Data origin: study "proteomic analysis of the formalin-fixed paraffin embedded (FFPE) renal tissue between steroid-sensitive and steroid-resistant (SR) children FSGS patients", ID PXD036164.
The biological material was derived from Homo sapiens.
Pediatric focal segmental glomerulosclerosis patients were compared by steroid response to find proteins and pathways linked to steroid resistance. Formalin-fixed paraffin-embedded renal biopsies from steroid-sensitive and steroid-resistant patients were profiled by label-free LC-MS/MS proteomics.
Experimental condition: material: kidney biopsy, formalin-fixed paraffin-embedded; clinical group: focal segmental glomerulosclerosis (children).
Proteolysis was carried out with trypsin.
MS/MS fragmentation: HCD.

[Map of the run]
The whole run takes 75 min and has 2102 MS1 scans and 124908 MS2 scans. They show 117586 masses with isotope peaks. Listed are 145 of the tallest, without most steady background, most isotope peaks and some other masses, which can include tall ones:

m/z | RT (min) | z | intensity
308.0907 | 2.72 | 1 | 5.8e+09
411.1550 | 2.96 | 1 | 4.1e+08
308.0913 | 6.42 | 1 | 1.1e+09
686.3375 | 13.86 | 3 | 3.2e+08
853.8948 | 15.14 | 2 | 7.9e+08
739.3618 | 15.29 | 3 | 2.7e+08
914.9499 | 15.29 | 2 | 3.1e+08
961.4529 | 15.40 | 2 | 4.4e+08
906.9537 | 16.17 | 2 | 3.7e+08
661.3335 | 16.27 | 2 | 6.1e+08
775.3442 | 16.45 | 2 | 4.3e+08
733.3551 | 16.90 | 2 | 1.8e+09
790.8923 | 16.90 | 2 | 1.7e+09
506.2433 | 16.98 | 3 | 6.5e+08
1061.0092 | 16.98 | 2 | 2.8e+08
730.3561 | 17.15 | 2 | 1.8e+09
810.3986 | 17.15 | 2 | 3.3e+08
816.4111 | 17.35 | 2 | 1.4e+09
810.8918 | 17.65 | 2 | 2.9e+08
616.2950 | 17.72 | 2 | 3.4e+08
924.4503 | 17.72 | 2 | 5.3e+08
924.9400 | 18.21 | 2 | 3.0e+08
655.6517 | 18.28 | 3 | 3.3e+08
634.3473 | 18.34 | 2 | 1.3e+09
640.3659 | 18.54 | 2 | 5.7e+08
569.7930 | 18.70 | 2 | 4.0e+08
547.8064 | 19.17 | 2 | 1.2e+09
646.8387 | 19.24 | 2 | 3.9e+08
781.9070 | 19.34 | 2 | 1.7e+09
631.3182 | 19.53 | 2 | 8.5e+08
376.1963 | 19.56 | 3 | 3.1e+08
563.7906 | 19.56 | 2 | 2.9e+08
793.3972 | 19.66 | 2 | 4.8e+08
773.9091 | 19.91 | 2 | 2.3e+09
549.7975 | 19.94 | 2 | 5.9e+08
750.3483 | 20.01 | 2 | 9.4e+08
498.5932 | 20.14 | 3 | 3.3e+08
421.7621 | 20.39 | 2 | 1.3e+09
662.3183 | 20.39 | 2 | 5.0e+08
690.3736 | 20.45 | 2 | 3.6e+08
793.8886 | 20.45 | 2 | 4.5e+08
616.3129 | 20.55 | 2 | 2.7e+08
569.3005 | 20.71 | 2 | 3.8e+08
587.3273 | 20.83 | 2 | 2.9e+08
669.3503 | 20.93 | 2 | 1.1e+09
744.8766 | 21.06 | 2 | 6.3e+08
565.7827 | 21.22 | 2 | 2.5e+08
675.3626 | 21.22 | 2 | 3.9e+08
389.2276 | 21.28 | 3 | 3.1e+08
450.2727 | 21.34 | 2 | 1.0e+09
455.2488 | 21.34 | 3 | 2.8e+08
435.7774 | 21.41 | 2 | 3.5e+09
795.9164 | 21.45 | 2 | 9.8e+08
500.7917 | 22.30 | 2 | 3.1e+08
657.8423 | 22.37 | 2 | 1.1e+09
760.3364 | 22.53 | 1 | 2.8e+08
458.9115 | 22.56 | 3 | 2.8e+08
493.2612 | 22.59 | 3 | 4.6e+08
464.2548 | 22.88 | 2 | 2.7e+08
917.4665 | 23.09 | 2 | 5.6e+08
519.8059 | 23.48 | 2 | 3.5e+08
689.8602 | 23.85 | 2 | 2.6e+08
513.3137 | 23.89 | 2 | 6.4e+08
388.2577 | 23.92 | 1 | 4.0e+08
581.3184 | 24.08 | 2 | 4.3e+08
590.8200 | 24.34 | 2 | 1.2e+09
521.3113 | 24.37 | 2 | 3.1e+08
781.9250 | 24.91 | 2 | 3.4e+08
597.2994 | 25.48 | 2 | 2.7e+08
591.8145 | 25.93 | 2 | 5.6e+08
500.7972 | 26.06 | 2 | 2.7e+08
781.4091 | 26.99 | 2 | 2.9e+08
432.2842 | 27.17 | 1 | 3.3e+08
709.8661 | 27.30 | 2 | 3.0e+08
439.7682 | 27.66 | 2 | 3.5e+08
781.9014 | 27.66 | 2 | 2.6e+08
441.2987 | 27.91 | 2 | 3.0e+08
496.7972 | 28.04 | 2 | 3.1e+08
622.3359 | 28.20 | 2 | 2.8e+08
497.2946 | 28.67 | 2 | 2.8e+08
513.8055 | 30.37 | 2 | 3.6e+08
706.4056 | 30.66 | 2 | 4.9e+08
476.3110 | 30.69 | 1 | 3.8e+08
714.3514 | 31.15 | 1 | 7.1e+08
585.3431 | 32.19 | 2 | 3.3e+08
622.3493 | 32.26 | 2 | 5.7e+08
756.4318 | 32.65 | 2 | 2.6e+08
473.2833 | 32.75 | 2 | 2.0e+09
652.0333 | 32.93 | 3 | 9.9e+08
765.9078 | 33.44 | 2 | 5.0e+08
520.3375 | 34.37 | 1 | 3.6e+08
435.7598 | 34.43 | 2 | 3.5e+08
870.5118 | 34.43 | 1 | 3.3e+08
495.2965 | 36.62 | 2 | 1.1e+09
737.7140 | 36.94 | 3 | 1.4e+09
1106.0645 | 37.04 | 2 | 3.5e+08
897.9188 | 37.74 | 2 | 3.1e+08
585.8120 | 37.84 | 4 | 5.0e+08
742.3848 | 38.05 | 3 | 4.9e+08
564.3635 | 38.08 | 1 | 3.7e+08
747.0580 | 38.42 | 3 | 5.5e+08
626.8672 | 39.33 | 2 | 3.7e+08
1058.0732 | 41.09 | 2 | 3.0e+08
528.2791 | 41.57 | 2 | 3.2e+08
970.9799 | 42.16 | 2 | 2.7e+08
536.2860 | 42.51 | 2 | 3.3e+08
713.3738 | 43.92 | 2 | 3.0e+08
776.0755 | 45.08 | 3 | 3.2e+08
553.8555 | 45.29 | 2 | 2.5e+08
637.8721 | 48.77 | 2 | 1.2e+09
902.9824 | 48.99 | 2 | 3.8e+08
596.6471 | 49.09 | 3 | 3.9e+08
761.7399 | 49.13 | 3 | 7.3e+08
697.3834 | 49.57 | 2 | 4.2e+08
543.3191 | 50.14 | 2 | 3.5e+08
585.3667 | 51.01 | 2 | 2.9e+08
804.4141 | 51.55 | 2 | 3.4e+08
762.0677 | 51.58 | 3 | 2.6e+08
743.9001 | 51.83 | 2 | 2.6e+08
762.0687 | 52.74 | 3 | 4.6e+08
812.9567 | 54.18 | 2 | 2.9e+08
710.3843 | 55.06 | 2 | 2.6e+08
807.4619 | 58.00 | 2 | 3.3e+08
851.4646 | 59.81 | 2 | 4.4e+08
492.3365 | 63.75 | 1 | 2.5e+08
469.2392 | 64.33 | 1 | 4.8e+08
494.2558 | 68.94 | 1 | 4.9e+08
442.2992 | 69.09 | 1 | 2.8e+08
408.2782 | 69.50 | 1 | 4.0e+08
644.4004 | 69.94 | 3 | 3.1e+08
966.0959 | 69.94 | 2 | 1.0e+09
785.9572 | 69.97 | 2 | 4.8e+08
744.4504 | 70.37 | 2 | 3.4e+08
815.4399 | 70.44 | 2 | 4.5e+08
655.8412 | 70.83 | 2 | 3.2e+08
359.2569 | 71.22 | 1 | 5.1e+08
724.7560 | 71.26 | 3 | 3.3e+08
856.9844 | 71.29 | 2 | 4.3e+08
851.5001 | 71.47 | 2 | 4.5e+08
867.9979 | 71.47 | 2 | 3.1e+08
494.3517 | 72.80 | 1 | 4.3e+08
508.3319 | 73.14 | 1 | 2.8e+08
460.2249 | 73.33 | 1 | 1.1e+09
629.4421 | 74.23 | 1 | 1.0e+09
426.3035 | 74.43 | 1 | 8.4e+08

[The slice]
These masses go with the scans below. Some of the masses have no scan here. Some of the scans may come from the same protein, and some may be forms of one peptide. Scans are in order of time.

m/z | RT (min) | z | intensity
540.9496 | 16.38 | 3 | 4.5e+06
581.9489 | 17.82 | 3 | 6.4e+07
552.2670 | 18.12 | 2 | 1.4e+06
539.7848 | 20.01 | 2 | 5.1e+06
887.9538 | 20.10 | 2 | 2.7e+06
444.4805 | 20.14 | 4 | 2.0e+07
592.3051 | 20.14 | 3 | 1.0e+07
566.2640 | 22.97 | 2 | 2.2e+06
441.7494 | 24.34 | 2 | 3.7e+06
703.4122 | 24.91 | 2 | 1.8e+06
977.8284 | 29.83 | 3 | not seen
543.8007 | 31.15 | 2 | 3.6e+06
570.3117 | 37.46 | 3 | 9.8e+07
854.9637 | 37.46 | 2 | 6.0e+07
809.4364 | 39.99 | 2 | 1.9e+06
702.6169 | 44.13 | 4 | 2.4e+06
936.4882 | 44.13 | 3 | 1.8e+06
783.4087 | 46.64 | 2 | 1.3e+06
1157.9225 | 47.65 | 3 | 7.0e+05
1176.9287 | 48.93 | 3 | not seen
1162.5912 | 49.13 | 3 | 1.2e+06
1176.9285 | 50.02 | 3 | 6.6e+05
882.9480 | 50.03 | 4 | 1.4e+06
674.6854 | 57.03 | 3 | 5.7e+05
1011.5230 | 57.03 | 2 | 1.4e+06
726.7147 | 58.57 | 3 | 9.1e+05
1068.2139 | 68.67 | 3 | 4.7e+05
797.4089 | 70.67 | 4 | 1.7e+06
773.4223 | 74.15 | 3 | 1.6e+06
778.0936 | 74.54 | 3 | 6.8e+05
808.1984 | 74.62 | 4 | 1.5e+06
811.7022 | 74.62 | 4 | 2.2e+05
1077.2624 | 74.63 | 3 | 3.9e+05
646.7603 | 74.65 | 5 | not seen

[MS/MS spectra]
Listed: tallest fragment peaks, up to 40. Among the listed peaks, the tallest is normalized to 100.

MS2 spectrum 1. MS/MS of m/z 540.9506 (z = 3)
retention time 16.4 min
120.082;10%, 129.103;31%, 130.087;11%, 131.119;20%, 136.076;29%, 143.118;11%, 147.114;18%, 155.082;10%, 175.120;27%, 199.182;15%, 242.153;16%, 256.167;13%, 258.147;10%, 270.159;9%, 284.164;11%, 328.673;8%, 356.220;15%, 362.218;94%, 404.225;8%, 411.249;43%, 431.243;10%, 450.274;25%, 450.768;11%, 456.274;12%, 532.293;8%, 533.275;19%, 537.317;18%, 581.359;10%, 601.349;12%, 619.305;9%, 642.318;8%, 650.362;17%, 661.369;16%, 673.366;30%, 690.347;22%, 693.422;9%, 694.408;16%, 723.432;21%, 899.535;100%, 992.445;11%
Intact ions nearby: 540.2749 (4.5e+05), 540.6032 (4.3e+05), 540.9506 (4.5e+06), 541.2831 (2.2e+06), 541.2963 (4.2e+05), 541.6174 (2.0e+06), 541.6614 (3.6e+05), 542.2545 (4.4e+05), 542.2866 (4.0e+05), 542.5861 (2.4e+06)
ID: unassigned

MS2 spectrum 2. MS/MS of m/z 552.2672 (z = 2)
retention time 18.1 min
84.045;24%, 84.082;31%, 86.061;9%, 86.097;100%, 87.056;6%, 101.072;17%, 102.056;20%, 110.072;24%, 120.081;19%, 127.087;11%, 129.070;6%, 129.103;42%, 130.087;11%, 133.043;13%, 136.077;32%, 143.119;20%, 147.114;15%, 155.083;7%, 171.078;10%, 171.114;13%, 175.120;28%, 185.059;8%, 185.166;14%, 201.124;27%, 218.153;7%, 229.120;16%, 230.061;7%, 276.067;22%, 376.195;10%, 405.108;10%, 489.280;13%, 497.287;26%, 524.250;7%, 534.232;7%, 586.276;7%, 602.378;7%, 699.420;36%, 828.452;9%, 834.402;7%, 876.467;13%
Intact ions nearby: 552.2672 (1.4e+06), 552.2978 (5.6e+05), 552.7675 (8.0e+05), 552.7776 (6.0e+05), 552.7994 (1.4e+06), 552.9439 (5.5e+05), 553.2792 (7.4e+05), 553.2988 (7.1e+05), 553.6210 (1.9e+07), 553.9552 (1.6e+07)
ID: C[Carbamidomethyl]DEPILSNR, probability 98%
From: Phosphatidylethanolamine-binding protein 1 (PEBP1, P30086)
What each peak is: 175.12 is y1 +R; 376.20 is y3 +SN; 489.28 is y4 +L; 699.42 is y6 +PI; 828.45 is y7 +E; 276.07 is b2 +C[Carbamidomethyl]D; 405.11 is b3 +E; 133.04 is a1; 84.05 is Imm-E-H2O; 86.10 is Imm-L/I; 87.06 is Imm-N; 102.06 is Imm-E

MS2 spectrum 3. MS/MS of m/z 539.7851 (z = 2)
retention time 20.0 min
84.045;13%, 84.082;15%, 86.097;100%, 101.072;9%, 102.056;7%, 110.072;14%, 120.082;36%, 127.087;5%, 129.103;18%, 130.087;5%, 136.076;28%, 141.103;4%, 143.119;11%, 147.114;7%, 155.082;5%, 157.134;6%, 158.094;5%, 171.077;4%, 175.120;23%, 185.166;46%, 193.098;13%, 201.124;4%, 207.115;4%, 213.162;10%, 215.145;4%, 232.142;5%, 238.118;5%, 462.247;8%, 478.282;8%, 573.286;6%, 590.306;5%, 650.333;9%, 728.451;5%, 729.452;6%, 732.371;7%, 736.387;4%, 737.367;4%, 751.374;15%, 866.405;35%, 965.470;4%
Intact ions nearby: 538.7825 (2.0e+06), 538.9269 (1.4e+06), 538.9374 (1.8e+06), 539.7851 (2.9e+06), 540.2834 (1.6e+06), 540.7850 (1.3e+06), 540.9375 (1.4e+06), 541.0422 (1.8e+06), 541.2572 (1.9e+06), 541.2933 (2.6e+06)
ID: LVDTGDK[Formyl]FR, probability 90%
From: Spectrin beta chain, non-erythrocytic 1 (SPTBN1, Q01082)
What each peak is: 175.12 is y1 +R; 478.28 is y3 +K[Formyl]F; 650.33 is y5 +GD; 751.37 is y6 +T; 866.41 is y7 +D; 965.47 is y8 +V; 213.16 is b2 +LV; 158.09 is y1-NH3; 185.17 is a2; 86.10 is Imm-L/I; 120.08 is Imm-F

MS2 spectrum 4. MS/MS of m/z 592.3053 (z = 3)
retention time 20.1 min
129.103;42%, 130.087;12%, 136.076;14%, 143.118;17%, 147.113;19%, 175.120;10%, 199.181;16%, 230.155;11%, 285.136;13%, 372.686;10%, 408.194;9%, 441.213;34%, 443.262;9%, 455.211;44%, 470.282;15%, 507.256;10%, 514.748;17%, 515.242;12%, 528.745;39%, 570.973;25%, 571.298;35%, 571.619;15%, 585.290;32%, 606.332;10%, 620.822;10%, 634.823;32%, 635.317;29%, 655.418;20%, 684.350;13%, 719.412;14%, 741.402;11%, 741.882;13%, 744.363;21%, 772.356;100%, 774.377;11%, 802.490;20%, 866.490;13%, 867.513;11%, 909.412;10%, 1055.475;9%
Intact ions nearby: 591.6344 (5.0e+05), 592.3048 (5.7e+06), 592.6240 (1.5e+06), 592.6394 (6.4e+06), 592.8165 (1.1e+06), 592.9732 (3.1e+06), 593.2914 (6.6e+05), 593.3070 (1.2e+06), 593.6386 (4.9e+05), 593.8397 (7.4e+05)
ID: YREWHHFLVVNM[Oxidation]K, probability 99%
From: Phosphatidylethanolamine-binding protein 1 (PEBP1, P30086)
What each peak is: 147.11 is y1 +K; 408.19 is y3 +NM[Oxidation]; 507.26 is y4 +V; 606.33 is y5 +V; 719.41 is y6 +L; 866.49 is y7 +F; 772.36 is b5; 909.41 is b6 +H; 455.21 is b6 2+; 528.75 is b7 2+ +F; 585.29 is b8 2+ +L; 634.82 is b9 2+ +V; 684.35 is b10 2+ +V; 129.10 is y1-H2O; 130.09 is y1-NH3; 443.26 is y4-CH4SO; 655.42 is y6-CH4SO; 802.49 is y7-CH4SO; 744.36 is a5; 570.97 is precursor-CH4SO 3+; 285.14 is int. HF; 136.08 is Imm-Y

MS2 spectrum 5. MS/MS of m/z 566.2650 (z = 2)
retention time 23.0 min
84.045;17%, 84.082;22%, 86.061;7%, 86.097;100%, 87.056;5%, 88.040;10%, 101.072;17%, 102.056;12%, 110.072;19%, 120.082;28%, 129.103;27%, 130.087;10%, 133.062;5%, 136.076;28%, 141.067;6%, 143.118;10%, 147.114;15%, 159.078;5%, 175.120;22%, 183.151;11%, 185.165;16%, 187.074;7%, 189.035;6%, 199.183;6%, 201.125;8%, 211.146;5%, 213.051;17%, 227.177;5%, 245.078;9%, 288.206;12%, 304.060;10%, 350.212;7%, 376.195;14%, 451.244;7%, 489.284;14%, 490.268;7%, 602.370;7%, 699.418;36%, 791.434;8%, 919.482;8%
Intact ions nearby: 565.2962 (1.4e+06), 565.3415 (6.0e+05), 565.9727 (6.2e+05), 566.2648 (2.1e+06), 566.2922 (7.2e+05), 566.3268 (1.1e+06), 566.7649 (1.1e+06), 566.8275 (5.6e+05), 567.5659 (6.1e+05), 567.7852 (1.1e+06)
Against scan 2, the neutral mass is about 28.00 Da heavier. Shared peaks include that scan's y1, y3, y4 and y6. Shifted by that mass: scan 2's b2 to 304.06.
ID: [Formyl]-C[Carbamidomethyl]DEPILSNR, probability 90%
From: Phosphatidylethanolamine-binding protein 1 (PEBP1, P30086)
What each peak is: 175.12 is y1 +R; 376.20 is y3 +SN; 489.28 is y4 +L; 602.37 is y5 +I; 699.42 is y6 +P; 350.21 is y6 2+; 189.04 is b1 +[Formyl]-C[Carbamidomethyl]; 304.06 is b2 +D; 84.05 is Imm-E-H2O; 86.10 is Imm-L/I; 87.06 is Imm-N; 88.04 is Imm-D; 102.06 is Imm-E

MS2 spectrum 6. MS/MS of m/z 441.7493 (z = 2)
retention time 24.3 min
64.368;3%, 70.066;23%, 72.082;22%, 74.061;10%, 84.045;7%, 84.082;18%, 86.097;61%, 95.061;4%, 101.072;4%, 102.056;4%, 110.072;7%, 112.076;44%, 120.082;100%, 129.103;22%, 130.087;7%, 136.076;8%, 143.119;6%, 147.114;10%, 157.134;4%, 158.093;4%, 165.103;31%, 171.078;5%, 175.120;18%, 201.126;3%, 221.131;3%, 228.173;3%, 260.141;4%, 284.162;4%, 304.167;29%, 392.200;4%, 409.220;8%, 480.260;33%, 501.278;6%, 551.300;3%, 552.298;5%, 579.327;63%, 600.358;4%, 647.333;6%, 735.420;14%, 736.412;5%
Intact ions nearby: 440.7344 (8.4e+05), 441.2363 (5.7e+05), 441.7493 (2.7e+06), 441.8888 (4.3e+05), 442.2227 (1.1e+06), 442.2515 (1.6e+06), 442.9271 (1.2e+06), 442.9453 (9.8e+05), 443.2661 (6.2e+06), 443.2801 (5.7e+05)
ID: FK[Formyl]VASFR, probability 90%
From: Phosphatidylethanolamine-binding protein 1 (PEBP1, P30086)
What each peak is: 175.12 is y1 +R; 409.22 is y3 +SF; 480.26 is y4 +A; 579.33 is y5 +V; 735.42 is y6 +K[Formyl]; 304.17 is b2 +FK[Formyl]; 158.09 is y1-NH3; 392.20 is y3-NH3; 72.08 is Imm-V; 120.08 is Imm-F

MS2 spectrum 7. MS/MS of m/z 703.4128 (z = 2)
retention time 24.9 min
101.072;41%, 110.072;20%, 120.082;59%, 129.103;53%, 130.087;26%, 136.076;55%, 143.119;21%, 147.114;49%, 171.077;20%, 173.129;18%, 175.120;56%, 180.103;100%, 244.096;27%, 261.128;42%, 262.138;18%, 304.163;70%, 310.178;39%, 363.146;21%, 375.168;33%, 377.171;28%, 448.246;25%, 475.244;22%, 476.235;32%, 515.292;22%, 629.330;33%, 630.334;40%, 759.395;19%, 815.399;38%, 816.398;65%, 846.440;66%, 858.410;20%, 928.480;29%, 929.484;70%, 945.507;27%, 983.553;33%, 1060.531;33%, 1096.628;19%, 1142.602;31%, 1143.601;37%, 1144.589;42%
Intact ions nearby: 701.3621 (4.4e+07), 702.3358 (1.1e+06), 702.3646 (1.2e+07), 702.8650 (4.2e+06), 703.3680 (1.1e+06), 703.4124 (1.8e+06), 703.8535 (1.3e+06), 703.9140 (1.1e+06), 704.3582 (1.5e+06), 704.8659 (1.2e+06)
ID: unidentified

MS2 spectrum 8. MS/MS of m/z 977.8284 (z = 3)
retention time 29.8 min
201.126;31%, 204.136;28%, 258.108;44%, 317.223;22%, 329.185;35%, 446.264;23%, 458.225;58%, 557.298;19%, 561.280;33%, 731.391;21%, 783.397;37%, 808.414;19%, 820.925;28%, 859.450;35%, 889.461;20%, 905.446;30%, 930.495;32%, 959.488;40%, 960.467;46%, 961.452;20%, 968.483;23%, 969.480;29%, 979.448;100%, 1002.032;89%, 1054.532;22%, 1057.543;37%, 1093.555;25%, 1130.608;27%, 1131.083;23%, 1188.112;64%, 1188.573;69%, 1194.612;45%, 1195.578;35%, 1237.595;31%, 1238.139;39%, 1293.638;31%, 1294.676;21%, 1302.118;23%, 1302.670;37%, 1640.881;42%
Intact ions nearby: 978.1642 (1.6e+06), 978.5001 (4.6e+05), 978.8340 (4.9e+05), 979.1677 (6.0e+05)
ID: SLQEVDEQPQHPLHVTYAGAAVDELGK, probability 99%
From: Phosphatidylethanolamine-binding protein 1 (PEBP1, P30086)
What each peak is: 204.14 is y2 +GK; 317.22 is y3 +L; 446.26 is y4 +E; 561.28 is y5 +D; 731.39 is y7 +AV; 859.45 is y9 +GA; 930.50 is y10 +A; 1093.56 is y11 +Y; 1194.61 is y12 +T; 1640.88 is y16; 820.93 is y16 2+; 889.46 is y17 2+ +H; 1002.03 is y19 2+ +PQ; 1188.11 is y22 2+ +DEQ; 1237.60 is y23 2+ +V; 1302.12 is y24 2+ +E; 201.13 is b2 +SL; 329.19 is b3 +Q; 458.23 is b4 +E; 557.30 is b5 +V; 1057.54 is y20-NH3 2+; 1293.64 is y24-NH3 2+; 258.11 is int. QE

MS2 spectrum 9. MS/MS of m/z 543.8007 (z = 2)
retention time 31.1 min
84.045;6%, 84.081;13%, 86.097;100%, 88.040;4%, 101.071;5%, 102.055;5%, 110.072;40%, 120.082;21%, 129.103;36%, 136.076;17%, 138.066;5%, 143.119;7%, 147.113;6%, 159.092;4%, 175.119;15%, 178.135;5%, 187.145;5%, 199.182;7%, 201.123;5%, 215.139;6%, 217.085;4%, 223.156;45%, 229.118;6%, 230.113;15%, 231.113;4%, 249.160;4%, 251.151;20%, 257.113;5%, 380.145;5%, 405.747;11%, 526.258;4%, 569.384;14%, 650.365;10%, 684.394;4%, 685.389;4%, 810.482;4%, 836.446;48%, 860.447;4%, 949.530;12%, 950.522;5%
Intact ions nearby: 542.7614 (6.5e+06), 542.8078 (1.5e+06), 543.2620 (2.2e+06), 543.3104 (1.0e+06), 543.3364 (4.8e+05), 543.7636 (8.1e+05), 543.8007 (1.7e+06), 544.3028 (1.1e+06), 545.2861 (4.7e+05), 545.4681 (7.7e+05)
ID: HIWFQLSR, probability 95%
From: Amino acid transporter heavy chain SLC3A1 (SLC3A1, Q07837)
What each peak is: 175.12 is y1 +R; 650.37 is y5; 836.45 is y6 +W; 949.53 is y7 +I; 251.15 is b2 +HI; 223.16 is a2; 201.12 is int. LS; 84.05 is Imm-Q-NH3; 86.10 is Imm-L/I; 101.07 is Imm-Q; 110.07 is Imm-H; 120.08 is Imm-F; 159.09 is Imm-W

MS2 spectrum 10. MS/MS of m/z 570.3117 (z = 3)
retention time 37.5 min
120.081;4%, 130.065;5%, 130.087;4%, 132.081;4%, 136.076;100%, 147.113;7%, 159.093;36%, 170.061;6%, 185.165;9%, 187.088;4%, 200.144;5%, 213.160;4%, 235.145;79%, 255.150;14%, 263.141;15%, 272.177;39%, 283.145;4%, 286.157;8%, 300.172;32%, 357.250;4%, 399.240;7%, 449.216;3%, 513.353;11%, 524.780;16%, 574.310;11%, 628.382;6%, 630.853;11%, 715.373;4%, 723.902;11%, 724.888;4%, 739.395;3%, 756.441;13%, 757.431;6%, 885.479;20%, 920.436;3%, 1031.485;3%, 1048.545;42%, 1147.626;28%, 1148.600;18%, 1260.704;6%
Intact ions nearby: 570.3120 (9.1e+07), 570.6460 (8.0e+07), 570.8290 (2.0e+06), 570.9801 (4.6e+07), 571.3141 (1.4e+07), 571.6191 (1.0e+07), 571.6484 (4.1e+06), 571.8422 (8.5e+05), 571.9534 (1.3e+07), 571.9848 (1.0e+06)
ID: YVWLVYEQDRPLK, probability 99%
From: Phosphatidylethanolamine-binding protein 1 (PEBP1, P30086)
What each peak is: 147.11 is y1 +K; 357.25 is y3 +PL; 513.35 is y4 +R; 628.38 is y5 +D; 756.44 is y6 +Q; 885.48 is y7 +E; 1048.55 is y8 +Y; 524.78 is y8 2+; 1147.63 is y9 +V; 574.31 is y9 2+; 1260.70 is y10 +L; 630.85 is y10 2+; 723.90 is y11 2+ +W; 263.14 is b2 +YV; 449.22 is b3 +W; 130.09 is y1-NH3; 715.37 is y11-NH3 2+; 235.15 is a2; 185.17 is int. LV-CO; 213.16 is int. LV; 272.18 is int. WL-CO; 286.16 is int. VW; 300.17 is int. WL; 399.24 is int. VWL; 136.08 is Imm-Y; 159.09 is Imm-W

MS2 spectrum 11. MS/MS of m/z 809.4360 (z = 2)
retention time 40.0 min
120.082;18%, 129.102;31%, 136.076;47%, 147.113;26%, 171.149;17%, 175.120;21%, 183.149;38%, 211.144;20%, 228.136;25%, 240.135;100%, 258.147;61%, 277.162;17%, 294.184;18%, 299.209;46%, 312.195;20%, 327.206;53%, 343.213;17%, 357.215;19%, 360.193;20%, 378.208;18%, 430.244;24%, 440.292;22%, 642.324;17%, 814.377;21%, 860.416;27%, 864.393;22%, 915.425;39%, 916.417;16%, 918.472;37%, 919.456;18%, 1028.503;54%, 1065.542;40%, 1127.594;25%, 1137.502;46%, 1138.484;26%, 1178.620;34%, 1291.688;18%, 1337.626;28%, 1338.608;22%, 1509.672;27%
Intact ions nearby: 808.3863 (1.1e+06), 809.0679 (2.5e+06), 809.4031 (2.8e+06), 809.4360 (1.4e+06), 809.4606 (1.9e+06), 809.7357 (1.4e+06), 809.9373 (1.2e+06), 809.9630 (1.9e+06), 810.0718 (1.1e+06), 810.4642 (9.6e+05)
ID: LYTLVLTD[Carbamidomethyl]PDAPSR, probability 75% / something else, probability 25%
From: Phosphatidylethanolamine-binding protein 1 (PEBP1, P30086), if the peptide is right
What each peak is: 175.12 is y1 +R; 430.24 is y4 +APS; 642.32 is y6 +PD; 814.38 is y7 +D[Carbamidomethyl]; 915.43 is y8 +T; 1028.50 is y9 +L; 1127.59 is y10 +V; 378.21 is b3 +LYT; 360.19 is b3-H2O; 136.08 is Imm-Y

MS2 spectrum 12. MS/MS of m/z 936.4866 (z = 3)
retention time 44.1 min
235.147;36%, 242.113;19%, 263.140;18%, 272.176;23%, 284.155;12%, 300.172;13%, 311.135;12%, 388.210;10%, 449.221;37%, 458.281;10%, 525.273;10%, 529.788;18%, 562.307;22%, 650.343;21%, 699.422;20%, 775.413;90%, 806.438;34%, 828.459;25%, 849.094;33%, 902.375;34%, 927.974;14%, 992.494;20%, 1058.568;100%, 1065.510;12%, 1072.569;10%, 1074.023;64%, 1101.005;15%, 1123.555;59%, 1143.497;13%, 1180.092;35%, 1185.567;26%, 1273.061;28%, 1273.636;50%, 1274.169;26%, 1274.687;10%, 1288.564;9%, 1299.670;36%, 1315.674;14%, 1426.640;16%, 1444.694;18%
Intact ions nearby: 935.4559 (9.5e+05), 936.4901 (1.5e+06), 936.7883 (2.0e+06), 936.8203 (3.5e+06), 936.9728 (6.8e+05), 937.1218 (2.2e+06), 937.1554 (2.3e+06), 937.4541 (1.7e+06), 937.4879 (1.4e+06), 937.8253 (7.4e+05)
ID: YVWLVYEQDRPLK[Methyl]C[Carbamidomethyl]DEPILSNR, probability 25% / YVWLVYEQDRPLKC[Carbamidomethyl]D[Methyl]EPILSNR, probability 10% / something else, probability 65%
Localization is not certain.
From: Phosphatidylethanolamine-binding protein 1 (PEBP1, P30086), if the peptide is right
What each peak is, taking the likeliest candidate: 699.42 is y6; 828.46 is y7 +E; 806.44 is y13 2+; 927.97 is y15 2+ +QD; 992.49 is y16 2+ +E; 1074.02 is y17 2+ +Y; 1123.56 is y18 2+ +V; 1180.09 is y19 2+ +L; 263.14 is b2 +YV; 449.22 is b3 +W; 562.31 is b4 +L; 1065.51 is y17-NH3 2+; 235.15 is a2

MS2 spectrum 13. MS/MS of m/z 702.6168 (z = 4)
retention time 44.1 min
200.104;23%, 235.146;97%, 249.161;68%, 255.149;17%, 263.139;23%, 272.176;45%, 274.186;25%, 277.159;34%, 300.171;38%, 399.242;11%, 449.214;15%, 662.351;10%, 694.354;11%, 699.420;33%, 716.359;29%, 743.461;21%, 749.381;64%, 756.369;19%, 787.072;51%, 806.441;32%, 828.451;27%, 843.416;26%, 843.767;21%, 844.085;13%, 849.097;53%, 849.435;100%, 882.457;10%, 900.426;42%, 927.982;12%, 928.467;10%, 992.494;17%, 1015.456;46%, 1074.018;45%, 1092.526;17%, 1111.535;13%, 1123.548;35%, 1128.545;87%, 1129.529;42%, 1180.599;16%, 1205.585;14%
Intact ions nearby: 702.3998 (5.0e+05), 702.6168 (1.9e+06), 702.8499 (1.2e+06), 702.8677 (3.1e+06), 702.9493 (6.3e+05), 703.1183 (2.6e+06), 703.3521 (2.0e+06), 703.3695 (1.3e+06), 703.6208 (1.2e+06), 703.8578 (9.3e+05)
ID: YVWLVYEQDRPLK[Methyl]C[Carbamidomethyl]DEPILSNR, probability 25% / YVWLVYEQDRPLKC[Carbamidomethyl]D[Methyl]EPILSNR, probability 5% / something else, probability 70%
Localization is not certain.
From: Phosphatidylethanolamine-binding protein 1 (PEBP1, P30086), if the peptide is right
What each peak is, taking the likeliest candidate: 699.42 is y6; 828.45 is y7 +E; 806.44 is y13 2+; 927.98 is y15 2+ +QD; 992.49 is y16 2+ +E; 1074.02 is y17 2+ +Y; 716.36 is y17 3+; 1123.55 is y18 2+ +V; 749.38 is y18 3+; 787.07 is y19 3+ +L; 849.10 is y20 3+ +W; 263.14 is b2 +YV; 449.21 is b3 +W; 235.15 is a2; 272.18 is int. WL-CO; 300.17 is int. WL; 849.44 is y20 3+ iso1

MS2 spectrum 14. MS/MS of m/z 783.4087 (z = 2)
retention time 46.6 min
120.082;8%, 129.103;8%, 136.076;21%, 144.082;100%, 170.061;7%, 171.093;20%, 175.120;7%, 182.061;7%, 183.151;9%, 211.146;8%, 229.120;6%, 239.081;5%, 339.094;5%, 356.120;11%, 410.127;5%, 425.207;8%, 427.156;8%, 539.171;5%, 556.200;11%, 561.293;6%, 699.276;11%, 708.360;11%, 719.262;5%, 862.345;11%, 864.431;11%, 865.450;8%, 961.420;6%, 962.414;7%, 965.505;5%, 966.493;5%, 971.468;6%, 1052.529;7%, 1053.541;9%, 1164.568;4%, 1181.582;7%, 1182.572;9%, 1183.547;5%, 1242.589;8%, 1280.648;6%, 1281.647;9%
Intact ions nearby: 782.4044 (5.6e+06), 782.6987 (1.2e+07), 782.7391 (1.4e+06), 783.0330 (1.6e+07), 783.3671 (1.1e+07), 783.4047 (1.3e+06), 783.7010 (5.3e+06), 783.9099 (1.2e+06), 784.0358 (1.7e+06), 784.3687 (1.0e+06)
ID: LPIGDVATQYFADR, probability 90%
From: T-complex protein 1 subunit eta (CCT7, Q99832)
What each peak is: 175.12 is y1 +R; 971.47 is y8; 1242.59 is y11 +GDV; 211.15 is b2 +LP; 1052.53 is y9-H2O; 183.15 is a2; 120.08 is Imm-F; 136.08 is Imm-Y; 1053.54 is y9-H2O iso1

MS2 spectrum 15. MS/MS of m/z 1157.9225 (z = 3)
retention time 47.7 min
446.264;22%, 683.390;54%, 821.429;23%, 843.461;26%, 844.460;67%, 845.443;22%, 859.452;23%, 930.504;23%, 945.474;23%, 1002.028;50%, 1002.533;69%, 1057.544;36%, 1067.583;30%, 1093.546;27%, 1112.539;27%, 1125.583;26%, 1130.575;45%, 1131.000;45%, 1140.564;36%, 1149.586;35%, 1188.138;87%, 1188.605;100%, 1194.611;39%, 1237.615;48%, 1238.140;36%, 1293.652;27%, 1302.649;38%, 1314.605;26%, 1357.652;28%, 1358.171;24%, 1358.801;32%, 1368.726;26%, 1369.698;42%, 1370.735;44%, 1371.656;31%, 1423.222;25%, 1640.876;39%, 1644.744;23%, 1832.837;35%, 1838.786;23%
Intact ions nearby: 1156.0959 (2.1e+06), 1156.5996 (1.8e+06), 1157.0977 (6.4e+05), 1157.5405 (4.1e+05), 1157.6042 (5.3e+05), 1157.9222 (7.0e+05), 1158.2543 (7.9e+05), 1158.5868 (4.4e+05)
Relative to scan 8, the neutral mass is about 540.28 Da heavier. Recurring here: that scan's y4, y9, y10, y11, y12, y16, y19 2+ and y23 2+.
ID: WSGPLSLQEVDEQPQHPLHVTYAGAAVDELGK, probability 90%
From: Phosphatidylethanolamine-binding protein 1 (PEBP1, P30086)
What each peak is: 446.26 is y4; 859.45 is y9; 930.50 is y10 +A; 1093.55 is y11 +Y; 1194.61 is y12 +T; 1293.65 is y13 +V; 1640.88 is y16 +PLH; 1002.03 is y19 2+ +PQH; 1130.58 is y21 2+ +EQ; 1237.62 is y23 2+ +VD; 1057.54 is y20-NH3 2+; 1357.65 is y25-NH3 2+; 1002.53 is y19 2+ iso1

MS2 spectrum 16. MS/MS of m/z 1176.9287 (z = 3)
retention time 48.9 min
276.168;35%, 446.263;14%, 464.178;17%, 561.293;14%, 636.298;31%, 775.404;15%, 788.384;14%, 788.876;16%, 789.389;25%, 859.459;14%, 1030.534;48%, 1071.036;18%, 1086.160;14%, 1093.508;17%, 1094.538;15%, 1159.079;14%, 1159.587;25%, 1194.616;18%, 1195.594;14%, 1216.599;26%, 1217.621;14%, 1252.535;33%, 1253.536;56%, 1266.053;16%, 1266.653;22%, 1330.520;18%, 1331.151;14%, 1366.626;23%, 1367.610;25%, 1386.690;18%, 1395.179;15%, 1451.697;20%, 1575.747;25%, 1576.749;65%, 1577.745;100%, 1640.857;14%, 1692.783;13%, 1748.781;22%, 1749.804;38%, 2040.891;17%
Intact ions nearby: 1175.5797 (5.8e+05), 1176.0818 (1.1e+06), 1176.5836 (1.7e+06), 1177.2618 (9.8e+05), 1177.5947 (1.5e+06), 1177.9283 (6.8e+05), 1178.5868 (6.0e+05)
ID: WSGPLSLQEVDEQPQH[Carbamidomethyl]PLHVTYAGAAVDELGK, probability 35% / something else, probability 65%
From: Phosphatidylethanolamine-binding protein 1 (PEBP1, P30086), if the peptide is right
What each peak is: 446.26 is y4; 561.29 is y5 +D; 859.46 is y9; 1194.62 is y12 +TYA; 1640.86 is y16; 1030.53 is y19 2+ +PQH[Carbamidomethyl]; 1159.08 is y21 2+ +EQ; 1216.60 is y22 2+ +D; 1451.70 is b13-H2O; 1159.59 is b20-NH3 2+

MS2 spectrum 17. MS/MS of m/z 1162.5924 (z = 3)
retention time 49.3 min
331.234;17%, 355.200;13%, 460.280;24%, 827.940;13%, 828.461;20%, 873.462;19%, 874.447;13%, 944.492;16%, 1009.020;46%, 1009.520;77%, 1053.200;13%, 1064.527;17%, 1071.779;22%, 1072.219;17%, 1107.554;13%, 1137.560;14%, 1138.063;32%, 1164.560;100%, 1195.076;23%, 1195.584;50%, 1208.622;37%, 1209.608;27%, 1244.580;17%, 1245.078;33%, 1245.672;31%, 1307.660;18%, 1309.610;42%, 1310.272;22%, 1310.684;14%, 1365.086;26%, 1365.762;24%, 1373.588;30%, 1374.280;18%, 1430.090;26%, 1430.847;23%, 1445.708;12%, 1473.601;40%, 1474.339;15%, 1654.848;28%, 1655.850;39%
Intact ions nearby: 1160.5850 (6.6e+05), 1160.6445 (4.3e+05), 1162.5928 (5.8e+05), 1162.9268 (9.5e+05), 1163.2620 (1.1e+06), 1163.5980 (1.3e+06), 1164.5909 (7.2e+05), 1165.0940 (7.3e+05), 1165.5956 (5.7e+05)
ID: WSGPLSLQEVDEQPQHPLHVTYAGAAVDE[Methyl]LGK, probability 15% / WSGPLSLQEVDEQPQHPLHVTYAGAAVD[Methyl]ELGK, probability 15% / WSGPLSLQEVDEQPQHPLHVTYAGAAVDELGK[Methyl], probability 10% / something else, probability 60%
Localization is not certain.
From: Phosphatidylethanolamine-binding protein 1 (PEBP1, P30086), if the peptide is right
What each peak is, taking the likeliest candidate: 460.28 is y4; 873.46 is y9; 944.49 is y10 +A; 1107.55 is y11 +Y; 1208.62 is y12 +T; 1307.66 is y13 +V; 1654.85 is y16 +PLH; 827.94 is y16 2+; 1009.02 is y19 2+ +PQH; 1137.56 is y21 2+ +EQ; 1195.08 is y22 2+ +D; 1064.53 is y20-NH3 2+; 1195.58 is b11-NH3; 1009.52 is y19 2+ iso1; 1138.06 is y21 2+ iso1; 1655.85 is y16 iso1

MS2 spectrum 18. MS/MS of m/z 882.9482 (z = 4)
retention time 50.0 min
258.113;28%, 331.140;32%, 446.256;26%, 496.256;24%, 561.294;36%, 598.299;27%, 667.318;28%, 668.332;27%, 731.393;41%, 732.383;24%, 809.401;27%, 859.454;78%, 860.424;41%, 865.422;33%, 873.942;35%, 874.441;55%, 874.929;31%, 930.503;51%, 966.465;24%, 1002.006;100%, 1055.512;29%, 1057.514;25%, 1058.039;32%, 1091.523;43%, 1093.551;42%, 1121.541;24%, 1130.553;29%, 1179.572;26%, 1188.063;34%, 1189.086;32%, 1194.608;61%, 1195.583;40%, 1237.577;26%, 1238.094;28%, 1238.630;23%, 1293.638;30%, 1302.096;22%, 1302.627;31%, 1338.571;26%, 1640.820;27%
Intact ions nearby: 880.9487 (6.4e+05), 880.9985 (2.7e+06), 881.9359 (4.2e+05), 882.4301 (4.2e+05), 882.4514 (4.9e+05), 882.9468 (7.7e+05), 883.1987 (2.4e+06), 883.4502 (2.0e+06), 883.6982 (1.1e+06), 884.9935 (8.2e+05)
ID: [Carbamidomethyl]-WSGPLSLQEVDEQPQHPLHVTYAGAAVDELGK, probability 35% / something else, probability 65%
From: Phosphatidylethanolamine-binding protein 1 (PEBP1, P30086), if the peptide is right
What each peak is: 446.26 is y4; 561.29 is y5 +D; 731.39 is y7 +AV; 859.45 is y9 +GA; 930.50 is y10 +A; 1093.55 is y11 +Y; 1194.61 is y12 +T; 1002.01 is y19 2+; 1130.55 is y21 2+ +EQ; 1188.06 is y22 2+ +D; 331.14 is b2 +[Carbamidomethyl]-WS; 598.30 is b5 +GPL; 1055.51 is b9; 1179.57 is y22-NH3 2+; 1293.64 is y24-NH3 2+; 667.32 is b6-H2O

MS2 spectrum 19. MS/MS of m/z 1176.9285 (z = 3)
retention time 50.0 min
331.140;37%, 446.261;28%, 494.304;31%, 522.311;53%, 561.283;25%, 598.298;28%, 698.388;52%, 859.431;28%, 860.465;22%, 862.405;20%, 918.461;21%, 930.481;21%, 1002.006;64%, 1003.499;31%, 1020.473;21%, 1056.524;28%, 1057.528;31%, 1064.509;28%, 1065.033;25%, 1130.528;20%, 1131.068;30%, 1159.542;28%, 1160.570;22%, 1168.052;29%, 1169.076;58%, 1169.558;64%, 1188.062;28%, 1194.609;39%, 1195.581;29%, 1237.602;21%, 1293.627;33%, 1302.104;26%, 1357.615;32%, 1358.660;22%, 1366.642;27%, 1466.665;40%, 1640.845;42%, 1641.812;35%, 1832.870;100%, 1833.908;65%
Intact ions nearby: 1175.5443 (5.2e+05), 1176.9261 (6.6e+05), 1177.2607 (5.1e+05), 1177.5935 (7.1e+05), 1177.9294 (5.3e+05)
ID: [Carbamidomethyl]-WSGPLSLQEVDEQPQHPLHVTYAGAAVDELGK, probability 40% / something else, probability 60%
From: Phosphatidylethanolamine-binding protein 1 (PEBP1, P30086), if the peptide is right
What each peak is: 446.26 is y4; 561.28 is y5 +D; 859.43 is y9; 930.48 is y10 +A; 1194.61 is y12 +TY; 1640.85 is y16; 1002.01 is y19 2+ +PQH; 1188.06 is y22 2+ +DEQ; 1237.60 is y23 2+ +V; 1302.10 is y24 2+ +E; 331.14 is b2 +[Carbamidomethyl]-WS; 598.30 is b5 +GPL; 1168.05 is b20 2+; 1057.53 is y20-NH3 2+; 1293.63 is y24-NH3 2+; 1159.54 is b20-NH3 2+

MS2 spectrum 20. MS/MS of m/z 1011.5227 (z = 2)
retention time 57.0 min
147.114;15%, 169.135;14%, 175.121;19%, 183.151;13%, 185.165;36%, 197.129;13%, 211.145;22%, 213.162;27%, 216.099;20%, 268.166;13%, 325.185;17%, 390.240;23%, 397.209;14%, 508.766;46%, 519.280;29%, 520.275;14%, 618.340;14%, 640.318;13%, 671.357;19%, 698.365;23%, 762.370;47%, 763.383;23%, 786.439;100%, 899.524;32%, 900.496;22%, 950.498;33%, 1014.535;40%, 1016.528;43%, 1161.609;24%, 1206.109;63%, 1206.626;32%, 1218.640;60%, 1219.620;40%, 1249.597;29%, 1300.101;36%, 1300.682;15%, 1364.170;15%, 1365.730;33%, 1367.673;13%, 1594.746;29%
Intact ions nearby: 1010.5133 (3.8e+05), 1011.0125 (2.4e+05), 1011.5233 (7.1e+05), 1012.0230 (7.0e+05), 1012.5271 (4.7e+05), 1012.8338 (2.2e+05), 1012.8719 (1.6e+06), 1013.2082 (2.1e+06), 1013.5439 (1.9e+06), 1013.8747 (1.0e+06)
ID: LVSQDNFGFDLPAVEAATK, probability 99%
From: Spectrin beta chain, non-erythrocytic 1 (SPTBN1, Q01082)
What each peak is: 147.11 is y1 +K; 390.24 is y4 +AAT; 519.28 is y5 +E; 618.34 is y6 +V; 786.44 is y8 +PA; 899.52 is y9 +L; 1014.54 is y10 +D; 1161.61 is y11 +F; 1218.64 is y12 +G; 1365.73 is y13 +F; 1594.75 is y15 +DN; 213.16 is b2 +LV; 185.17 is a2; 183.15 is int. LP-CO; 211.15 is int. LP; 216.10 is int. SQ; 268.17 is int. PAV; 397.21 is int. DLPA

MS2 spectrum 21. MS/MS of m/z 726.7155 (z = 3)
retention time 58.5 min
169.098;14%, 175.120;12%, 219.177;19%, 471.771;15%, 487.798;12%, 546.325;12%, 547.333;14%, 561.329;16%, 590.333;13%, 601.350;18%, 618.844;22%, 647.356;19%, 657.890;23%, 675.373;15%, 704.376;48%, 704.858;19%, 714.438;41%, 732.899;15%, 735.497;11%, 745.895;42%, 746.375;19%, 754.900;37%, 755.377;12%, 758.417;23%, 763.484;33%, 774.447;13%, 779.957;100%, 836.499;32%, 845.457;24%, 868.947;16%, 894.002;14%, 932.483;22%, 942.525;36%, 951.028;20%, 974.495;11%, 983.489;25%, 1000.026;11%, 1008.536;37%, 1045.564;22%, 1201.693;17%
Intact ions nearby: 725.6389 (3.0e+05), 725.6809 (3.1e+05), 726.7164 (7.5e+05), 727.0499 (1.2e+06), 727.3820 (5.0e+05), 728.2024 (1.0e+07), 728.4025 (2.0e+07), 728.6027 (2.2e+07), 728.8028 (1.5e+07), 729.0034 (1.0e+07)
ID: LVSQDNFGFDLPAVEAATKK[Formyl], probability 25% / LVSQDNFGFDLPAVEAATK[Formyl]K, probability 10% / something else, probability 65%
Localization is not certain.
From: Spectrin beta chain, non-erythrocytic 1 (SPTBN1, Q01082), if the peptide is right
What each peak is, taking the likeliest candidate: 546.33 is y5; 675.37 is y6 +E; 774.45 is y7 +V; 845.46 is y8 +A; 942.53 is y9 +P; 471.77 is y9 2+; 983.49 is y18 2+; 974.50 is y18-H2O 2+

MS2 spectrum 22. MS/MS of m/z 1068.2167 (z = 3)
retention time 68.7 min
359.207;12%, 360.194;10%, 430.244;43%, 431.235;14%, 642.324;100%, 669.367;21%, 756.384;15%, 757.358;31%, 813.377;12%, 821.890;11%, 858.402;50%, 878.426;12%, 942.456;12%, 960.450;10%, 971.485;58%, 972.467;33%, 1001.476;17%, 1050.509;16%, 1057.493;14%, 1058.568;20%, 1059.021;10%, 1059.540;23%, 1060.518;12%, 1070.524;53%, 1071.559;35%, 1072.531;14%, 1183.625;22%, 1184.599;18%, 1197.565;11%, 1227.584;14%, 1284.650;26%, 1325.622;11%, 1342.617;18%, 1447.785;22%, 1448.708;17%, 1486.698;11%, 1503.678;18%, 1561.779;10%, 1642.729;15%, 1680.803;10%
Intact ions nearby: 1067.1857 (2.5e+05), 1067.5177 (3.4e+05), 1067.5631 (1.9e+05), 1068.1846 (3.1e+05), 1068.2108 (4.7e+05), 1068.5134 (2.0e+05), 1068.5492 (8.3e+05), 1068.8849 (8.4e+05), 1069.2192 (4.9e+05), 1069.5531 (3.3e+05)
ID: NRPTSISWDGLDSGK[Formyl]LYTLVLTDPDAPSR, probability 40% / something else, probability 60%
From: Phosphatidylethanolamine-binding protein 1 (PEBP1, P30086), if the peptide is right
What each peak is: 359.21 is y3 +PSR; 430.24 is y4 +A; 642.32 is y6 +PD; 757.36 is y7 +D; 858.40 is y8 +T; 971.49 is y9 +L; 1183.63 is y11 +LV; 669.37 is b6; 1057.49 is b9 +SWD; 1342.62 is b12 +GLD; 1486.70 is b14 +SG; 821.89 is b15 2+ +K[Formyl]; 878.43 is b16 2+ +L; 1325.62 is b12-NH3; 813.38 is b15-NH3 2+; 1001.48 is b18-H2O 2+

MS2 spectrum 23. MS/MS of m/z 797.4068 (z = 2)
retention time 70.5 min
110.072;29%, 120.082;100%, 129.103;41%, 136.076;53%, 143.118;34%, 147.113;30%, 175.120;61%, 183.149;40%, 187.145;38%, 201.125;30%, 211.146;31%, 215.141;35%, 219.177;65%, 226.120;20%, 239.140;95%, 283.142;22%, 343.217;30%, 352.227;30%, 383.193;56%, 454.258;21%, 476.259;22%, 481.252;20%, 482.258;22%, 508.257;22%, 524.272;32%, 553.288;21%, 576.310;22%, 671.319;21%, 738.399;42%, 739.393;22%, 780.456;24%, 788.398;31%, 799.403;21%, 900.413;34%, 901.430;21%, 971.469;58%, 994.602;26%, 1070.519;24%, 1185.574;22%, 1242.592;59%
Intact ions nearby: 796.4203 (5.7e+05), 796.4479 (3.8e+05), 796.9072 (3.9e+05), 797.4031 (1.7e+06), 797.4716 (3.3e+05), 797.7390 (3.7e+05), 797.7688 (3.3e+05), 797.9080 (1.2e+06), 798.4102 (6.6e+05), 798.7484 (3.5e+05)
Against scan 14, the neutral mass is about 28.00 Da heavier. The peaks in common include scan 14's y1, y8 and y11. Moved by the same mass: that scan's b2 to 239.14.
ID: [Formyl]-LPIGDVATQYFADR, probability 85% / something else, probability 15%
From: T-complex protein 1 subunit eta (CCT7, Q99832)
What each peak is: 175.12 is y1 +R; 508.26 is y4 +FAD; 671.32 is y5 +Y; 900.41 is y7 +TQ; 971.47 is y8 +A; 1070.52 is y9 +V; 1185.57 is y10 +D; 1242.59 is y11 +G; 239.14 is b2 +[Formyl]-LP; 352.23 is b3 +I; 524.27 is b5 +GD; 211.15 is a2; 788.40 is precursor-H2O 2+; 383.19 is int. PIGD; 120.08 is Imm-F; 136.08 is Imm-Y

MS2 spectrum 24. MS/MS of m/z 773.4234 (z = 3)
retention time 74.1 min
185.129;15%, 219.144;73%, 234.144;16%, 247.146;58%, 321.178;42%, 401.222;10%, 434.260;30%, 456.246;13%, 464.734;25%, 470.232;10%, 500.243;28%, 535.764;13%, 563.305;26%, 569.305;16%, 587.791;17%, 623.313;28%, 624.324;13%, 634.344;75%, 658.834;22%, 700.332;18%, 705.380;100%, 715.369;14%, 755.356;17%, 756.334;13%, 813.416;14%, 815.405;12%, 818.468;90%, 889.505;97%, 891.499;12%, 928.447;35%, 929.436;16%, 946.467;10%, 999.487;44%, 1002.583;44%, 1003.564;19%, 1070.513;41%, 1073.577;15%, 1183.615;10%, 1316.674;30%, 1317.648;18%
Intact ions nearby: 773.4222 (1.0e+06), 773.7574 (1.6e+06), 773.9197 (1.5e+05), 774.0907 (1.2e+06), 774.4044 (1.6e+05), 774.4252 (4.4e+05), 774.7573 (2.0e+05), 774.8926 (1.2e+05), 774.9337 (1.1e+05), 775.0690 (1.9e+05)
ID: VFPDKEVMLDAALALAAEISSK, probability 99%
From: Delta(3,5)-Delta(2,4)-dienoyl-CoA isomerase, mitochondrial (ECH1, Q13011)
What each peak is: 234.14 is y2 +SK; 321.18 is y3 +S; 434.26 is y4 +I; 563.31 is y5 +E; 634.34 is y6 +A; 705.38 is y7 +A; 818.47 is y8 +L; 889.51 is y9 +A; 1002.58 is y10 +L; 247.15 is b2 +VF; 946.47 is b8; 587.79 is b10 2+ +LD; 623.31 is b11 2+ +A; 1316.67 is b12 +A; 658.83 is b12 2+; 715.37 is b13 2+ +L; 401.22 is y8-NH3 2+; 569.31 is b5-H2O; 928.45 is b8-H2O; 929.44 is b8-NH3; 464.73 is b8-H2O 2+; 185.13 is int. AL; 700.33 is int. PDKEVM

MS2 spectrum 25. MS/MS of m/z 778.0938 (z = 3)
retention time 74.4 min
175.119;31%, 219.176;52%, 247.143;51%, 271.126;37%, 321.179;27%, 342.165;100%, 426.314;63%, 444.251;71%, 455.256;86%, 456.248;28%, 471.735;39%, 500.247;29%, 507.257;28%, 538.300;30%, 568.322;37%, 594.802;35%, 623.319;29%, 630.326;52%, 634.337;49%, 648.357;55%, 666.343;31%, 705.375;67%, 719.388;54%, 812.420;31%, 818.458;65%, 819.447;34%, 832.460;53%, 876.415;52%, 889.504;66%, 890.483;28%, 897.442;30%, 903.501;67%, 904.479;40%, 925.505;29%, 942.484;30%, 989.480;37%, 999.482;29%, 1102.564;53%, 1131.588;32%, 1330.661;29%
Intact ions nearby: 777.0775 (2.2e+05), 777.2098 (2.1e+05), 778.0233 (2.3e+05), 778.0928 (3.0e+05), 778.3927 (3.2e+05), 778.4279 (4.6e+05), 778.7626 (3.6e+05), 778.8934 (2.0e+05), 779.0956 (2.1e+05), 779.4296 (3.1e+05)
ID: no peptide assigned

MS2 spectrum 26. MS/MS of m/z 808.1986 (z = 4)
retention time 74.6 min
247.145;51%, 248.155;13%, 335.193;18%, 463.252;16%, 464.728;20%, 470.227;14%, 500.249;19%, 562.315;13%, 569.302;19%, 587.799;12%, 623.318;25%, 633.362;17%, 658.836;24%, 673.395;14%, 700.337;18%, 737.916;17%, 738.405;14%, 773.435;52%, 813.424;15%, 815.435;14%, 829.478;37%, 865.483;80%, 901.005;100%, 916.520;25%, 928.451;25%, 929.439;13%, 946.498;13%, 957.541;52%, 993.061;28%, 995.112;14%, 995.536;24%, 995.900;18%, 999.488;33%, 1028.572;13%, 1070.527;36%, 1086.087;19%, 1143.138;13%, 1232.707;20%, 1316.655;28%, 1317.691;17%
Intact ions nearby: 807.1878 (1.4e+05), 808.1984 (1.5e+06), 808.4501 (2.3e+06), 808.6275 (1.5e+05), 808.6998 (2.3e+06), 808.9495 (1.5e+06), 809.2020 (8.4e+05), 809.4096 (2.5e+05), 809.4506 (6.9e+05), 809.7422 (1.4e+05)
Compared with scan 24, this peptide measures about 911.52 Da heavier. Shared peaks include scan 24's b2, b10 2+, b11 2+, b12 and b12 2+. Moved by the same mass: scan 24's y3 to 1232.71 (y12 here).
ID: VFPDKEVMLDAALALAAEISSK[Methyl]SPVAVQSTK, probability 85% / something else, probability 15%
From: Delta(3,5)-Delta(2,4)-dienoyl-CoA isomerase, mitochondrial (ECH1, Q13011)
What each peak is: 335.19 is y3 +STK; 463.25 is y4 +Q; 562.32 is y5 +V; 633.36 is y6 +A; 829.48 is y8 +PV; 916.52 is y9 +S; 1232.71 is y12 +SSK[Methyl]; 673.40 is y13 2+ +I; 737.92 is y14 2+ +E; 773.44 is y15 2+ +A; 865.48 is y17 2+ +LA; 901.01 is y18 2+ +A; 957.54 is y19 2+ +L; 993.06 is y20 2+ +A; 1028.57 is y21 2+ +A; 1086.09 is y22 2+ +D; 247.15 is b2 +VF; 815.44 is b7; 587.80 is b10 2+ +MLD; 623.32 is b11 2+ +A; 1316.66 is b12 +A; 658.84 is b12 2+; 569.30 is b5-H2O; 928.45 is b8-H2O; 929.44 is b8-NH3; 464.73 is b8-H2O 2+; 470.23 is int. PDKE; 700.34 is int. PDKEVM

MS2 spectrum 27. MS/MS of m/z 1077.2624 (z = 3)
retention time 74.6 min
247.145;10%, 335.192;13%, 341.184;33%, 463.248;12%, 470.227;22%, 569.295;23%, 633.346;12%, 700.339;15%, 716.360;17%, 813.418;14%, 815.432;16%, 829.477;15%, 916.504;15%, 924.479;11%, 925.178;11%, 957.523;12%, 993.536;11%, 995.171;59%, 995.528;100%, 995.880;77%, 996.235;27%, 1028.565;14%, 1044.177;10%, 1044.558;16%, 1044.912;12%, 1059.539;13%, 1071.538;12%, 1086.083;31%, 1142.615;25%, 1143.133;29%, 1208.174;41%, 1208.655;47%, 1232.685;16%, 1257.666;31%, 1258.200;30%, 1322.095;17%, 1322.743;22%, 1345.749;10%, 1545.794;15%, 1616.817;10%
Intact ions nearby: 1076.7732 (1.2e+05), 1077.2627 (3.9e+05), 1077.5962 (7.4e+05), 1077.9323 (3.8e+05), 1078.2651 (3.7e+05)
ID: VFPDKEVMLDAALALAAEISSK[Methyl]SPVAVQSTK, probability 40% / something else, probability 60%
From: Delta(3,5)-Delta(2,4)-dienoyl-CoA isomerase, mitochondrial (ECH1, Q13011), if the peptide is right
What each peak is: 335.19 is y3 +STK; 463.25 is y4 +Q; 633.35 is y6 +AV; 829.48 is y8 +PV; 916.50 is y9 +S; 1232.69 is y12 +SSK[Methyl]; 1345.75 is y13 +I; 1086.08 is y22 2+; 1208.17 is y24 2+ +ML; 247.15 is b2 +VF; 716.36 is b6; 815.43 is b7 +V; 1059.54 is b9 +ML; 470.23 is int. PDKE; 569.30 is int. PDKEV

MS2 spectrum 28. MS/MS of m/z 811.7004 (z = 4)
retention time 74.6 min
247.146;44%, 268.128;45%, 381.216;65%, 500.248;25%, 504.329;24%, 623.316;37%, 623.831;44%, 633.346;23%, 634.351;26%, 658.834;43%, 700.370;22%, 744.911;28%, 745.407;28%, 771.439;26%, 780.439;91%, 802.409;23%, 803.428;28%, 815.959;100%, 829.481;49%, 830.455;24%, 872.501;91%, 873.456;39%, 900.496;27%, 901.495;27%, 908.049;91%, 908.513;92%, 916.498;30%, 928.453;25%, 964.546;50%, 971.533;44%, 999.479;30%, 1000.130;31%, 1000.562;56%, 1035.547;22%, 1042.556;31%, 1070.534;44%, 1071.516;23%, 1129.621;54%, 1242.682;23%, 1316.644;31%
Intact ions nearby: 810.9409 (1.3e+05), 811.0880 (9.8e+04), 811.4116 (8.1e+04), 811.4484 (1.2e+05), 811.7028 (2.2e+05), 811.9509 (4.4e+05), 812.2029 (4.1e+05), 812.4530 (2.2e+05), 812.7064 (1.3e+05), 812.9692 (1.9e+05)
ID: VFPDKEVMLDAALALAAE[Methyl]ISSK[Methyl]SPVAVQSTK, probability 35% / something else, probability 65%
From: Delta(3,5)-Delta(2,4)-dienoyl-CoA isomerase, mitochondrial (ECH1, Q13011), if the peptide is right
What each peak is: 829.48 is y8; 916.50 is y9 +S; 744.91 is y14 2+; 780.44 is y15 2+ +A; 815.96 is y16 2+ +A; 872.50 is y17 2+ +L; 964.55 is y19 2+ +LA; 247.15 is b2 +VF; 623.32 is b11 2+; 1316.64 is b12 +A; 658.83 is b12 2+; 771.44 is y15-H2O 2+; 928.45 is b8-H2O; 745.41 is y14 2+ iso1

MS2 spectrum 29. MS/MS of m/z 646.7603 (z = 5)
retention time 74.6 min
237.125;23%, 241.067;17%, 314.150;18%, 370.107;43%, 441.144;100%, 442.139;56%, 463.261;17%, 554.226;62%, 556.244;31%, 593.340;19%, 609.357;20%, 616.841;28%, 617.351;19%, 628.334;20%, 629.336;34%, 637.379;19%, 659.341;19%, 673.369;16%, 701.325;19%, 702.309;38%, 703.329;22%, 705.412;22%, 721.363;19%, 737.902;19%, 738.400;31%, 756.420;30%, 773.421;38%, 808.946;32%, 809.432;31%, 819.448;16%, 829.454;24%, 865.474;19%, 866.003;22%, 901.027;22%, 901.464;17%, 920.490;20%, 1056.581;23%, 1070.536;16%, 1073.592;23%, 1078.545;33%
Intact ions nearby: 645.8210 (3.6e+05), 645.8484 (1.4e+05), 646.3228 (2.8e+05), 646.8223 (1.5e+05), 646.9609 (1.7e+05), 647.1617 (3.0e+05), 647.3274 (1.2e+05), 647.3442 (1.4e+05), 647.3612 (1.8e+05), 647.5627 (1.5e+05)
ID: VFPDKEVMLDAALALAAEISSK[Methyl]SPVAVQSTK, probability 30% / something else, probability 70%
From: Delta(3,5)-Delta(2,4)-dienoyl-CoA isomerase, mitochondrial (ECH1, Q13011), if the peptide is right
What each peak is: 616.84 is y12 2+; 737.90 is y14 2+ +EI; 773.42 is y15 2+ +A; 808.95 is y16 2+ +A; 865.47 is y17 2+ +L; 738.40 is y14 2+ iso1

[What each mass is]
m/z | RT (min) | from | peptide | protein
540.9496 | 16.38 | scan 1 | unknown | -
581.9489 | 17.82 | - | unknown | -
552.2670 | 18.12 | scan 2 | C[Carbamidomethyl]DEPILSNR | PEBP1
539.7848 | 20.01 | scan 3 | LVDTGDK[Formyl]FR | SPTBN1
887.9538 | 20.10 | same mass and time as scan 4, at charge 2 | YREWHHFLVVNM[Oxidation]K | PEBP1
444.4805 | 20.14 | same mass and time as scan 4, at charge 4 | YREWHHFLVVNM[Oxidation]K | PEBP1
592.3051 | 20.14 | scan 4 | YREWHHFLVVNM[Oxidation]K | PEBP1
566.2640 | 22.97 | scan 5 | [Formyl]-C[Carbamidomethyl]DEPILSNR | PEBP1
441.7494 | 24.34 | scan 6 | FK[Formyl]VASFR | PEBP1
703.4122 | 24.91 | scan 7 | unknown | -
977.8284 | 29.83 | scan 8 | SLQEVDEQPQHPLHVTYAGAAVDELGK | PEBP1
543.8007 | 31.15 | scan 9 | HIWFQLSR | SLC3A1
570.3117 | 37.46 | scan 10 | YVWLVYEQDRPLK | PEBP1
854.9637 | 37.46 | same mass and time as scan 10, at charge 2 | YVWLVYEQDRPLK | PEBP1
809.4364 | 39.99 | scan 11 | LYTLVLTD[Carbamidomethyl]PDAPSR (uncertain) | PEBP1, if the peptide is right
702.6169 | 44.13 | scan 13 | YVWLVYEQDRPLK[Methyl]C[Carbamidomethyl]DEPILSNR (only a guess) | PEBP1, if the peptide is right
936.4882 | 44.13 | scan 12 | YVWLVYEQDRPLK[Methyl]C[Carbamidomethyl]DEPILSNR (only a guess) | PEBP1, if the peptide is right
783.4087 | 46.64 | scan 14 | LPIGDVATQYFADR | CCT7
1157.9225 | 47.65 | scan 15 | WSGPLSLQEVDEQPQHPLHVTYAGAAVDELGK | PEBP1
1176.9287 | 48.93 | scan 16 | WSGPLSLQEVDEQPQH[Carbamidomethyl]PLHVTYAGAAVDELGK (only a guess) | PEBP1, if the peptide is right
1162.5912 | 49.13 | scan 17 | WSGPLSLQEVDEQPQHPLHVTYAGAAVDE[Methyl]LGK (only a guess) | PEBP1, if the peptide is right
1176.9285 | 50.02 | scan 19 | [Carbamidomethyl]-WSGPLSLQEVDEQPQHPLHVTYAGAAVDELGK (only a guess) | PEBP1, if the peptide is right
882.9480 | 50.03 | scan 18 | [Carbamidomethyl]-WSGPLSLQEVDEQPQHPLHVTYAGAAVDELGK (only a guess) | PEBP1, if the peptide is right
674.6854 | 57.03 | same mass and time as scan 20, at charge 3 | LVSQDNFGFDLPAVEAATK | SPTBN1
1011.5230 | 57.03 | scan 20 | LVSQDNFGFDLPAVEAATK | SPTBN1
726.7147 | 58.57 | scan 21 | LVSQDNFGFDLPAVEAATKK[Formyl] (only a guess) | SPTBN1, if the peptide is right
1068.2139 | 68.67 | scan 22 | NRPTSISWDGLDSGK[Formyl]LYTLVLTDPDAPSR (only a guess) | PEBP1, if the peptide is right
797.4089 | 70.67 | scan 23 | [Formyl]-LPIGDVATQYFADR | CCT7
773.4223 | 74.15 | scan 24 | VFPDKEVMLDAALALAAEISSK | ECH1
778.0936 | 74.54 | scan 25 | unknown | -
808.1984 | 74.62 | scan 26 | VFPDKEVMLDAALALAAEISSK[Methyl]SPVAVQSTK | ECH1
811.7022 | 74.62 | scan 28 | VFPDKEVMLDAALALAAE[Methyl]ISSK[Methyl]SPVAVQSTK (only a guess) | ECH1, if the peptide is right
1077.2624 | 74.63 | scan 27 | VFPDKEVMLDAALALAAEISSK[Methyl]SPVAVQSTK (only a guess) | ECH1, if the peptide is right
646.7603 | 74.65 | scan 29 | VFPDKEVMLDAALALAAEISSK[Methyl]SPVAVQSTK (only a guess) | ECH1, if the peptide is right

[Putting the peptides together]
- Scans 2, 4, 5, 6, 8, 10 and 15: 6 peptides of Phosphatidylethanolamine-binding protein 1 (PEBP1, P30086). These scans cover residues 8-39, 81-93, 120-141 and 149-155 of its 187 residues. Scans 11, 12, 13, 16, 17, 18, 19 and 22 may belong here too.
- Scans 3 and 20: 2 peptides of Spectrin beta chain, non-erythrocytic 1 (SPTBN1, Q01082). These scans cover residues 444-462 and 1907-1915 of its 2364 residues. Scan 21 may belong here too.
- Scans 24 and 26: 2 peptides of Delta(3,5)-Delta(2,4)-dienoyl-CoA isomerase, mitochondrial (ECH1, Q13011). These scans cover residues 246-276 of its 328 residues. Scans 27, 28 and 29 may belong here too.